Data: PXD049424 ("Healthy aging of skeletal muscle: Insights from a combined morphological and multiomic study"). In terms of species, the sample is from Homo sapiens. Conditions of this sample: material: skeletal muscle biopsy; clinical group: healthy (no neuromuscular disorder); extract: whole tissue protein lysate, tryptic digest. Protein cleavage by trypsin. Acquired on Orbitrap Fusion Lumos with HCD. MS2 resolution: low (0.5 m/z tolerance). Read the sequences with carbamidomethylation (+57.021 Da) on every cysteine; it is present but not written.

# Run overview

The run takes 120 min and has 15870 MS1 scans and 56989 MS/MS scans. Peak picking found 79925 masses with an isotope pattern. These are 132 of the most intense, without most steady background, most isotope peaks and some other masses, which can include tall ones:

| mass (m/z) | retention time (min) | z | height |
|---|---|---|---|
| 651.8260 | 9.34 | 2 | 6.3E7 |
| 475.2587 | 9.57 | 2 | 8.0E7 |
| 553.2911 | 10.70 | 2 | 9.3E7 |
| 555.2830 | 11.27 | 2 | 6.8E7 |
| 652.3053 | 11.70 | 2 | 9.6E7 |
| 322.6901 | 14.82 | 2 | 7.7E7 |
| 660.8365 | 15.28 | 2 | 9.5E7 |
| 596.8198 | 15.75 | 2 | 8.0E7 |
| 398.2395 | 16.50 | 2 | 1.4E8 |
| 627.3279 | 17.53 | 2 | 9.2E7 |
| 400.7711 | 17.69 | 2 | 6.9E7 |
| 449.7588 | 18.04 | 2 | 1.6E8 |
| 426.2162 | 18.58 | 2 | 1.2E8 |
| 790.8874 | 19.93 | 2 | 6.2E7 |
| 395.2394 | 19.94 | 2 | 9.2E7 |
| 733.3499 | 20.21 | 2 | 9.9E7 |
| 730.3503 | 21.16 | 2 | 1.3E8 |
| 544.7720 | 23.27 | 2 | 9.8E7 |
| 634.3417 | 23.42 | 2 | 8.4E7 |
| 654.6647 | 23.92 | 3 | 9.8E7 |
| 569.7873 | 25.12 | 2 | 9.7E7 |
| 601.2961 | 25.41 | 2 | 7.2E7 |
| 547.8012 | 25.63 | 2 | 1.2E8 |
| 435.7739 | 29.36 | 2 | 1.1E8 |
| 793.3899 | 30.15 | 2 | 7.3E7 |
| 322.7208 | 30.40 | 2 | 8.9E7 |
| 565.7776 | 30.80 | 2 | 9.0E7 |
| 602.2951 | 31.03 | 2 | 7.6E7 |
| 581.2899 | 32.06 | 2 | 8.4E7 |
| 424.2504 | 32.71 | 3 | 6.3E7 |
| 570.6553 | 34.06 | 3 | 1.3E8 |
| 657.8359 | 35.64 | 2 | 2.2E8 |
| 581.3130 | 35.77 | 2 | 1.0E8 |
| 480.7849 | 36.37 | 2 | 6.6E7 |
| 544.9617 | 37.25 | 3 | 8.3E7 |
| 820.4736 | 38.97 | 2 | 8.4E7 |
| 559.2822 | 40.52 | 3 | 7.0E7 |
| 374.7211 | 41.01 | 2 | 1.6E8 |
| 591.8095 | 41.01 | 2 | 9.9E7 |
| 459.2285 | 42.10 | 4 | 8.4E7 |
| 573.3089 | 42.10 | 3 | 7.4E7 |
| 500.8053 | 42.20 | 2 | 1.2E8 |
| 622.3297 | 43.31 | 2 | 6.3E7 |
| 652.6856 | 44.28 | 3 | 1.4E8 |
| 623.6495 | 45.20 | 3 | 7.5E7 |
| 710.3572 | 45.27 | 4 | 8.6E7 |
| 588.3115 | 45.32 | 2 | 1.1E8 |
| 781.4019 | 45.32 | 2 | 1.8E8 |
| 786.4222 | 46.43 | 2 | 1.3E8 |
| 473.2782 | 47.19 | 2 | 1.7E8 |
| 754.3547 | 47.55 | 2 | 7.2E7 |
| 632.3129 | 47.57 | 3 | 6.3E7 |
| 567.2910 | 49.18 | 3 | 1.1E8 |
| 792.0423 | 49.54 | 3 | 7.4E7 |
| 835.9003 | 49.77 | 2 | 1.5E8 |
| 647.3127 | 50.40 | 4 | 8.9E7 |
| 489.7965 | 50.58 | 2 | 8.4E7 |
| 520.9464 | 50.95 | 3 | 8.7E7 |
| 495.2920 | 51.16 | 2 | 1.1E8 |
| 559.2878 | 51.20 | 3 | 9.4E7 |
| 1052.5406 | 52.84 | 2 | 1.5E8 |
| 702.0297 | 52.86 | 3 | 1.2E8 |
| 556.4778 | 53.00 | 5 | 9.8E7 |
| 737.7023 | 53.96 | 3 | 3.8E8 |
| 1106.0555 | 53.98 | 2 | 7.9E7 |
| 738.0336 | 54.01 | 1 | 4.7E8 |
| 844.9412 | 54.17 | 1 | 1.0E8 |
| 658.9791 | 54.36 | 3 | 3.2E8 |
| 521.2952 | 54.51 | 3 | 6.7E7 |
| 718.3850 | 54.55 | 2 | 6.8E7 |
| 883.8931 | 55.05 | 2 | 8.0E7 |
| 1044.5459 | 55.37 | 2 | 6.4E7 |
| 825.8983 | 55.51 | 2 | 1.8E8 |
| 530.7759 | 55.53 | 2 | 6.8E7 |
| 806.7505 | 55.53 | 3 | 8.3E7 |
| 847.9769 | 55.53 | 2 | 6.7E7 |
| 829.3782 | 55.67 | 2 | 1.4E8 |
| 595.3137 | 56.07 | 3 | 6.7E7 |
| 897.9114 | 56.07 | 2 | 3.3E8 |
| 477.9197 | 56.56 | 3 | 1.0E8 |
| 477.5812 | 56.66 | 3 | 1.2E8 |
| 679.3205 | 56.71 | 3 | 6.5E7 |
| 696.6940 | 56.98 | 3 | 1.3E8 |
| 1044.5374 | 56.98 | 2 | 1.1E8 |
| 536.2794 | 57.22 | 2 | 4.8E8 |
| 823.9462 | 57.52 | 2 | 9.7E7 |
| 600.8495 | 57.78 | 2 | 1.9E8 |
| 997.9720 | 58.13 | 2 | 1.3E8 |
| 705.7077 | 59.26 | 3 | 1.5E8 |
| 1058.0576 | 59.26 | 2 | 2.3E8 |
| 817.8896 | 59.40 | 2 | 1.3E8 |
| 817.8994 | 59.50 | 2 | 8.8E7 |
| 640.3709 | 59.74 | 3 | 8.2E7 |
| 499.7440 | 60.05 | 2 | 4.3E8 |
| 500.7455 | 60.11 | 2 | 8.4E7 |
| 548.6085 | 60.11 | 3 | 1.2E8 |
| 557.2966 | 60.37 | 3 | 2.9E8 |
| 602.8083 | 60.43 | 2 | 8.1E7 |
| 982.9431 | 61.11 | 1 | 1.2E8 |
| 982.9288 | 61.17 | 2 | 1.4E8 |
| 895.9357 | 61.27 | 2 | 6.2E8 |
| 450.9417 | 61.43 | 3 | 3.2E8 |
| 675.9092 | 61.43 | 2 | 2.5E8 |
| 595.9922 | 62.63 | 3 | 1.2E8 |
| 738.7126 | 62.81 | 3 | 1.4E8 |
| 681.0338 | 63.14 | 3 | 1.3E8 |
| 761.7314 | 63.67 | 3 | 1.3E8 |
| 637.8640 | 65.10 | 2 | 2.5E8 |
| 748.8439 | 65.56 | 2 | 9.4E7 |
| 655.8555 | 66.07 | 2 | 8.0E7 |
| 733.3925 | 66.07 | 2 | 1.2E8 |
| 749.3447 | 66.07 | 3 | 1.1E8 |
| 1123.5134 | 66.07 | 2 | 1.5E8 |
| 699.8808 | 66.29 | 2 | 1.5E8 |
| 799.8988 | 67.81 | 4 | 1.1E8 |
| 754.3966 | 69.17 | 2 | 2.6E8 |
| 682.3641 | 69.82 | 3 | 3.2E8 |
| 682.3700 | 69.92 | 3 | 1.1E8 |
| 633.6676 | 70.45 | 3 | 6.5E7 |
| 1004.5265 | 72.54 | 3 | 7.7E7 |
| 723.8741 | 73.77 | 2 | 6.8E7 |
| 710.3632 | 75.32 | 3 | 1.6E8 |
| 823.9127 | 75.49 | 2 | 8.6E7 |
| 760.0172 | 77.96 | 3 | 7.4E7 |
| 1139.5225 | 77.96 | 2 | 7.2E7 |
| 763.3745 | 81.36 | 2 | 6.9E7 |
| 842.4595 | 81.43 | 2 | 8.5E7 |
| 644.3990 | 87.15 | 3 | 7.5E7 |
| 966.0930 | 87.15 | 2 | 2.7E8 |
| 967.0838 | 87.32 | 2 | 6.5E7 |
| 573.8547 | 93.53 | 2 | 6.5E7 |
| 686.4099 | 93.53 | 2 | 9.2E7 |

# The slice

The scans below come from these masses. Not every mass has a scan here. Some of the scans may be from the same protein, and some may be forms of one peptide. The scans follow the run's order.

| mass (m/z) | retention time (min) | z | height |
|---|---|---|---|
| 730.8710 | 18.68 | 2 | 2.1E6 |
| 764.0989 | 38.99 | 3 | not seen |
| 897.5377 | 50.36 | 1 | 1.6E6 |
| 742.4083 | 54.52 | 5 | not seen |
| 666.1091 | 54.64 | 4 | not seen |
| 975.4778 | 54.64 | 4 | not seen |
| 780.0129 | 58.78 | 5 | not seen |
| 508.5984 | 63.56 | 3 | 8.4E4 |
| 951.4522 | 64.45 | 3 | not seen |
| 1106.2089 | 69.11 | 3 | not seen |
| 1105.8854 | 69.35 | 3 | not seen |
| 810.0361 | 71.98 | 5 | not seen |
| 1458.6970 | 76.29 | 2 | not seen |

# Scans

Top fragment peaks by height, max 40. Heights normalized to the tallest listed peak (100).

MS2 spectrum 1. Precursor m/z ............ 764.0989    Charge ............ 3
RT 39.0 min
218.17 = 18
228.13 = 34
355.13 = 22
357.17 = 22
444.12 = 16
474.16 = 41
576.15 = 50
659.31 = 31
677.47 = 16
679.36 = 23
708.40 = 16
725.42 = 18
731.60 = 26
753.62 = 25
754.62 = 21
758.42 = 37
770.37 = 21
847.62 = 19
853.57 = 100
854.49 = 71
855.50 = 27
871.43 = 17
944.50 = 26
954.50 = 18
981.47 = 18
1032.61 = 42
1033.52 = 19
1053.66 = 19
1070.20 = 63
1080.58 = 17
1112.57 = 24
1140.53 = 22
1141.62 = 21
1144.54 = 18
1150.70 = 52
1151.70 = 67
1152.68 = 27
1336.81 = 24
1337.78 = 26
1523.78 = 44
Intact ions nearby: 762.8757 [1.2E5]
Interpretation: VKAENEIGIGEPSLPSRPVVAK, probable, 90%
From: Titin (TTN, Q8WZ42)
Fragment annotation:
y2	218.17
b2	228.13
y11^2	576.15
y14^2	725.42
parent-H2O^3	758.42
y8	853.57
y8 iso1	854.49
b9	954.50
y10	1053.66
b11	1140.53
y11	1150.70
y13	1336.81

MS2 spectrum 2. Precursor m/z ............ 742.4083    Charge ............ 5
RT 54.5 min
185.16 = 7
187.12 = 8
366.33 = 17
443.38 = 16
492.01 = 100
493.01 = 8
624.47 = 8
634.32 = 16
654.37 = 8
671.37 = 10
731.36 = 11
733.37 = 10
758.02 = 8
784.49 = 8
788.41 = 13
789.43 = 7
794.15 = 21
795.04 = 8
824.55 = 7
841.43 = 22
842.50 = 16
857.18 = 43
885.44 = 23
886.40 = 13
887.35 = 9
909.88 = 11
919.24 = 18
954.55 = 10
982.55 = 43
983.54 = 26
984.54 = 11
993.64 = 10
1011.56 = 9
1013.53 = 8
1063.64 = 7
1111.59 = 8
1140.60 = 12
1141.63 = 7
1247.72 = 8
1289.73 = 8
Interpretation: VKAENEIGIGEPSLPSRPVVAKDPIEPPGPPTNFR, probable, 90%
From: Titin (TTN, Q8WZ42)
Fragment annotation:
y6^2	366.33
y8^2	443.38
y9^2	492.01
y5	634.32
b6-NH3	654.37
b6	671.37
y6	731.36
b7	784.49
y7	788.41
y7 iso1	789.43
b8	841.43
y24^3	857.18
y8	885.44
y8 iso1	886.40
b26^3	909.88
b9	954.55
y9	982.55
y9 iso1	983.54
b10	1011.56
y29^3	1013.53
b21-H2O^2	1063.64
y10	1111.59
b11	1140.60
b11 iso1	1141.63

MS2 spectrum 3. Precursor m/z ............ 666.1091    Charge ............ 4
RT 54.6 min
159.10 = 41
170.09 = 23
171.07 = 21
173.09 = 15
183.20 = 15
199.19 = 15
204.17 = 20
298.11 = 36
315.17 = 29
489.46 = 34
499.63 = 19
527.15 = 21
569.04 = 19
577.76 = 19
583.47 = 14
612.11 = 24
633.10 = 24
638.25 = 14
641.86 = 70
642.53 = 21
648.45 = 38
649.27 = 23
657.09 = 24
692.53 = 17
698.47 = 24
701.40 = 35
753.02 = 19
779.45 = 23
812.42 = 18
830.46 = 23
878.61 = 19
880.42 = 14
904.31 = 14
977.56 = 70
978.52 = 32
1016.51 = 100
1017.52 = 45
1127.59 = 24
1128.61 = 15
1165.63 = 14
Interpretation: AGKDIRPSDITQITSTPTSSMLTIK, probable, 90%
From: Titin (TTN, Q8WZ42)
Fragment annotation:
y9^2	489.46
b11^2	577.76
y11^2	583.47
b12-H2O^2	633.10
b12^2	641.86
y6	692.53
b13^2	698.47
y7	779.45
y8	880.42
y9	977.56
y9 iso1	978.52
y11	1165.63

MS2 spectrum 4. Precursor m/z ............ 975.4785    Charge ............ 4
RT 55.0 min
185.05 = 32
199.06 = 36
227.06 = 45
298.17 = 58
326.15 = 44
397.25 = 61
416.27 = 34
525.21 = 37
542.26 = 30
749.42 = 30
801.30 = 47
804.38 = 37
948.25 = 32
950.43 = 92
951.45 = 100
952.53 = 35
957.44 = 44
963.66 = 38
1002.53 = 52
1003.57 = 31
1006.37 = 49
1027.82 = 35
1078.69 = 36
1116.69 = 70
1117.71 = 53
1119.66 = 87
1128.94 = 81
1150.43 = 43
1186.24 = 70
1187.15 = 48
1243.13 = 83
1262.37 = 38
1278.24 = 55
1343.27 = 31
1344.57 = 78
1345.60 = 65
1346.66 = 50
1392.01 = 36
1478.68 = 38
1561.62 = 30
Interpretation: DPIAKPSPPVNPEAIDTTCN(deam)SVDLTWQPPRHDGGSK isolated at M+1, likely, 65%; DPIAKPSPPVNPEAIDTTCNSVDLTWQPPRHDGGSK isolated at M+2, unlikely, 10%; DPIAKPSPPVNPEAIDTTCNSVDLTWQ(deam)PPRHDGGSK isolated at M+1, unlikely, 10%
A deamidated peptide is hard to tell from a heavier isotope of the unmodified one.
From: Titin (TTN, Q8WZ42)
Fragment annotation, assuming the first:
a2	185.05
a3	298.17
b3	326.15
b4	397.25
b5	525.21
y9	950.43
b10 or b19^2	1002.53
y18^2	1027.82
y19^2	1078.69
b11	1116.69
b11 iso1	1117.71
y20^2	1128.94
y22^2	1243.13
y24^2	1343.27
y25^2	1392.01
y13	1478.68

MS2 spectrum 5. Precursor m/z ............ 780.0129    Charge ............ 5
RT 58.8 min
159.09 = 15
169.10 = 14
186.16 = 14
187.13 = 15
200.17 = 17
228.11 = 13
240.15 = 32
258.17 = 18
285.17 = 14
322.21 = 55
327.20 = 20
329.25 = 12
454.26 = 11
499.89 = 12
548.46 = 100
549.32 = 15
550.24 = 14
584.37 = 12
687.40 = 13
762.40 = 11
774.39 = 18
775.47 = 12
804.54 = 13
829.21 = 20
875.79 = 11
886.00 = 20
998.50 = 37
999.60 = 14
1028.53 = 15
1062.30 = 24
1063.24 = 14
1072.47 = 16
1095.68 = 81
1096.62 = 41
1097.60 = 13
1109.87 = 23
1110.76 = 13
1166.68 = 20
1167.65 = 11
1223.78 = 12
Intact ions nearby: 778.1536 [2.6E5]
Interpretation: VSAVNIVGQGKPSFCTKPITCKDELAPPTLHLDFR, probable, 90%
From: Titin (TTN, Q8WZ42)
Fragment annotation:
a2	159.09
b2-H2O	169.10
b2	187.13
b3-H2O	240.15
b3	258.17
y2	322.21
a4	329.25
b5-NH3	454.26
y8^2	499.89
y9^2	548.46
b6	584.37
y5	687.40
y13^2	762.40
y8	998.50
y8 iso1	999.60
y18^2	1062.30
y9	1095.68
y9 iso1	1096.62
y10	1166.68
y10 iso1	1167.65

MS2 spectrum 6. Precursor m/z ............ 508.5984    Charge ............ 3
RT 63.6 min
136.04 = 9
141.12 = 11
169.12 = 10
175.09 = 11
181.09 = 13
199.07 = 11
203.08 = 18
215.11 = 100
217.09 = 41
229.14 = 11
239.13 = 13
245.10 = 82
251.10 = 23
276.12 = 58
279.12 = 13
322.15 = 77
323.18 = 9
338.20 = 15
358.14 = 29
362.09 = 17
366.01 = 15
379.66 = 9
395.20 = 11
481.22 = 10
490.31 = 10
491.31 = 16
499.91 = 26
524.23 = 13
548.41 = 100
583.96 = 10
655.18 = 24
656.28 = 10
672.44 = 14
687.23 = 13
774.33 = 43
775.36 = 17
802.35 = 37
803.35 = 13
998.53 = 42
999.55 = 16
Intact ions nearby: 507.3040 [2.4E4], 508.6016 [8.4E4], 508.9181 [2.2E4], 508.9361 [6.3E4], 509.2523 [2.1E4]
Relative to scan 5, the neutral mass is about 2372.25 Da lighter. Recurring here: that scan's y2, y5, y8, y8^2 and y9^2.
Interpretation: DELAPPTLHLDFR, confident, 99%
From: Titin (TTN, Q8WZ42)
Fragment annotation:
y1	175.09
b4^2	215.11
a2	217.09
b2	245.10
y4^2	276.12
y2	322.15
b3	358.14
y9^3	366.01
y8^2	499.91
y9^2	548.41
y10^2	583.96
y5	687.23
y8	998.53
y8 iso1	999.55

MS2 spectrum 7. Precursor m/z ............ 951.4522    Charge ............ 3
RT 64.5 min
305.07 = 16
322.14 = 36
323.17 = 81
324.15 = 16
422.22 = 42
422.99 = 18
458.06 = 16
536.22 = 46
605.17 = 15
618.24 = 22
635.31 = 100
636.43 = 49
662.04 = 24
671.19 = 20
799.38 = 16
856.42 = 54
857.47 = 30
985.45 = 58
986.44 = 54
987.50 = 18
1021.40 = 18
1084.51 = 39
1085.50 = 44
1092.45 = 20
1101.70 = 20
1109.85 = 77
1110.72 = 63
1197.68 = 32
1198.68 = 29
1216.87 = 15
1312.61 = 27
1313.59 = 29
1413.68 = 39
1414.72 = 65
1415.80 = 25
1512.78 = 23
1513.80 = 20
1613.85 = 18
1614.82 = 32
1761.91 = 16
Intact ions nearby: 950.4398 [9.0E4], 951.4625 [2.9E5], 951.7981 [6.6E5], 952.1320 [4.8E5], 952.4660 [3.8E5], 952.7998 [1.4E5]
Interpretation: ANHVNVPECAFTVTDLVEGGKYEFR, probable, 90%
From: Titin (TTN, Q8WZ42)
Fragment annotation:
b3-H2O	305.07
y2	322.14
b3	323.17
b4	422.22
b5	536.22
b6-NH3	618.24
b6	635.31
b6 iso1	636.43
b12-H2O^2	662.04
b12^2	671.19
y6	799.38
y7	856.42
y7 iso1	857.47
y8	985.45
b9	1021.40
y9	1084.51
b10	1092.45
y19^2	1109.85
y10	1197.68
y10 iso1	1198.68
y11	1312.61
y12	1413.68
y13	1512.78
y13 iso1	1513.80
y14	1613.85

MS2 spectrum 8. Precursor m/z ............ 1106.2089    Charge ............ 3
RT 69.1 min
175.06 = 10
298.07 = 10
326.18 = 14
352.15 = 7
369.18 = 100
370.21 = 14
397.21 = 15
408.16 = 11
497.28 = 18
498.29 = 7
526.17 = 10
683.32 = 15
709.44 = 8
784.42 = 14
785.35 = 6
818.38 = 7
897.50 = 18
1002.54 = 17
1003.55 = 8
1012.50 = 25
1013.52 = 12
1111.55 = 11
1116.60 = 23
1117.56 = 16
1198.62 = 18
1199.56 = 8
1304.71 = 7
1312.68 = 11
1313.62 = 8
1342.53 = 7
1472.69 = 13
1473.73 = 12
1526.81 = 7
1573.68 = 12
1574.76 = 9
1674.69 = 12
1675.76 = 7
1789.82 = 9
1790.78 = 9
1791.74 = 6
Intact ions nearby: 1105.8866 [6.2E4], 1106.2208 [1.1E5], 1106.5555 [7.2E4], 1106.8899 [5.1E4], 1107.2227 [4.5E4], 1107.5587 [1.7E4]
Interpretation: DPIAKPSPPVNPEAIDTTCN(deam)SVDLTWQPPR, probable, 85%
From: Titin (TTN, Q8WZ42)
Fragment annotation:
y1	175.06
b3	326.18
y3-NH3	352.15
y3	369.18
y3 iso1	370.21
b4	397.21
y4	497.28
y4 iso1	498.29
y5	683.32
b7	709.44
y6	784.42
y6 iso1	785.35
y7	897.50
b10 or b19^2	1002.54
y8	1012.50
y8 iso1	1013.52
y9	1111.55
b11	1116.60
b11 iso1	1117.56
y10	1198.62
y10 iso1	1199.56
y23^2	1304.71
b13	1342.53
b15	1526.81
y13	1574.76

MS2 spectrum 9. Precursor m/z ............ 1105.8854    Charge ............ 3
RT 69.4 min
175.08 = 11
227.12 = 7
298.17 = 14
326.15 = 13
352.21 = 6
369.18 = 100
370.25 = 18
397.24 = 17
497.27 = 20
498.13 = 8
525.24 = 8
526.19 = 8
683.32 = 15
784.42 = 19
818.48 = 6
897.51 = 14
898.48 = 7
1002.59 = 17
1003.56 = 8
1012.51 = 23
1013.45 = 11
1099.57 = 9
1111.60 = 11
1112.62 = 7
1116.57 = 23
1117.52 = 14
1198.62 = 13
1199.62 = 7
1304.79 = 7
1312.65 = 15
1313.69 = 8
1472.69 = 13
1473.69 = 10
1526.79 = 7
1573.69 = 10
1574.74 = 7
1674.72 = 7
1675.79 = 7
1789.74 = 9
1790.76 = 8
Compared with scan 8, the neutral mass is about 0.97 Da lighter. Shared peaks include that scan's y3, y4, y5, y6, y7, y8, y9 and y10.
Interpretation: DPIAKPSPPVNPEAIDTTCNSVDLTWQPPR, confident, 99%
From: Titin (TTN, Q8WZ42)
Fragment annotation:
y1	175.08
a3	298.17
b3	326.15
y3-NH3	352.21
y3	369.18
y3 iso1	370.25
b4	397.24
y4	497.27
y4 iso1	498.13
b5	525.24
y5	683.32
y6	784.42
y7	897.51
y7 iso1	898.48
b10 or b19^2	1002.59
y8	1012.51
y8 iso1	1013.45
b11-NH3	1099.57
y9	1111.60
y9 iso1	1112.62
b11	1116.57
b11 iso1	1117.52
y10	1198.62
y10 iso1	1199.62
y11	1312.65
y11 iso1	1313.69
y12	1472.69
y12 iso1	1473.69
b15	1526.79
y13	1573.69
y13 iso1	1574.74
y14	1674.72
y14 iso1	1675.79
y15	1789.74
y15 iso1	1790.76

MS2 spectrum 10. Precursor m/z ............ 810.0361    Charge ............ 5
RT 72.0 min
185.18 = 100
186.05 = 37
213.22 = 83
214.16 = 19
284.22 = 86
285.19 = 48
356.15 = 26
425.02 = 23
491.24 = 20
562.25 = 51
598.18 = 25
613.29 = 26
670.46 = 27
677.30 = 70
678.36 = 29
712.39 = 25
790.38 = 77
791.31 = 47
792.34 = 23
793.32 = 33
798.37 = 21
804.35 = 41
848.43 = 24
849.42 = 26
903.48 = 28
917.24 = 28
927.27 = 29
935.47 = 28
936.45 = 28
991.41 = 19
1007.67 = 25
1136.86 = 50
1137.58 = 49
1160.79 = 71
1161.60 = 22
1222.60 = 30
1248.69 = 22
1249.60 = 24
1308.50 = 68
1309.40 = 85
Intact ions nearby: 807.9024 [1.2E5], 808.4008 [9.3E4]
Interpretation: VLAVNAAGESDPAHVPEPVLVKDRLEPPELILDANMAR, probable, 90%
From: Titin (TTN, Q8WZ42)
Fragment annotation:
a2	185.18
b2	213.22
b3	284.22
y4	491.24
y5	562.25
y12^2	670.46
y6	677.30
y7	790.38
y7 iso1	791.31
y8	903.48
y16^2 or b19^2	927.27
b27^3	935.47
y31^3	1136.86
y23^2	1308.50

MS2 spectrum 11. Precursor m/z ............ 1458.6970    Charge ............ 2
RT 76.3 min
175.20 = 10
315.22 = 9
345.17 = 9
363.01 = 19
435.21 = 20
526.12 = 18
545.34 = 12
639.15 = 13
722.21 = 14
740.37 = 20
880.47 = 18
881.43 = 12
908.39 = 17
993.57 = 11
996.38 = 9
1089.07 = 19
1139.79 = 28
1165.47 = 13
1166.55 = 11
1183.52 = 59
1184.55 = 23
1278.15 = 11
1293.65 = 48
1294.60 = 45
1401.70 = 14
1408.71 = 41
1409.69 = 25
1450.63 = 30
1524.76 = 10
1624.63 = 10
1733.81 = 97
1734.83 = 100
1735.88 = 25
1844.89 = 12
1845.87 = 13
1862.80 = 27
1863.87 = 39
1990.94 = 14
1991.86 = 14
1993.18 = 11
Interpretation: DSCYLTWKEPLDDGGSVITNYVVER, confident, 99%
From: Titin (TTN, Q8WZ42)
Fragment annotation:
y1	175.20
b3-H2O	345.17
b3	363.01
b4	526.12
b5	639.15
b6-H2O	722.21
b6	740.37
y7	880.47
y7 iso1	881.43
b7-H2O	908.39
y8	993.57
y18^2	996.38
y19^2	1089.07
y20^2	1139.79
b9-H2O	1165.47
b9	1183.52
b9 iso1	1184.55
y12	1293.65
y12 iso1	1294.60
y13	1408.71
y13 iso1	1409.69
parent-NH3^2	1450.63
y16	1733.81
y16 iso1	1734.83
y17-H2O	1844.89
y17	1862.80
y18	1990.94
y18 iso1	1991.86

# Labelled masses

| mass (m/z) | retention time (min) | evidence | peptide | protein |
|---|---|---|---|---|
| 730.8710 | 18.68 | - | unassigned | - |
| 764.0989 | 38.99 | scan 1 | VKAENEIGIGEPSLPSRPVVAK | TTN |
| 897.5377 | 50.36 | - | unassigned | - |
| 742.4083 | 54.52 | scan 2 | VKAENEIGIGEPSLPSRPVVAKDPIEPPGPPTNFR | TTN |
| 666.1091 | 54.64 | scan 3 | AGKDIRPSDITQITSTPTSSMLTIK | TTN |
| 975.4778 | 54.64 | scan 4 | DPIAKPSPPVNPEAIDTTCN(deam)SVDLTWQPPRHDGGSK isolated at M+1 (uncertain) | TTN |
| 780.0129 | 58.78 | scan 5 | VSAVNIVGQGKPSFCTKPITCKDELAPPTLHLDFR | TTN |
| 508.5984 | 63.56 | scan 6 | DELAPPTLHLDFR | TTN |
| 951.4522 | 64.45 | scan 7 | ANHVNVPECAFTVTDLVEGGKYEFR | TTN |
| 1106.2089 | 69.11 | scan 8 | DPIAKPSPPVNPEAIDTTCN(deam)SVDLTWQPPR | TTN |
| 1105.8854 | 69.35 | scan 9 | DPIAKPSPPVNPEAIDTTCNSVDLTWQPPR | TTN |
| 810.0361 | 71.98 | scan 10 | VLAVNAAGESDPAHVPEPVLVKDRLEPPELILDANMAR | TTN |
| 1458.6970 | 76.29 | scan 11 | DSCYLTWKEPLDDGGSVITNYVVER | TTN |

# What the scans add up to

- Scans 1, 2, 3, 4, 5, 6, 7, 8, 9, 10 and 11: 10 peptides of Titin (TTN, Q8WZ42). These scans cover residues 17718-17752, 18035-18070, 18116-18153, 18251-18275, 19397-19431, 21250-21274 and 21343-21367 of its 34350 residues.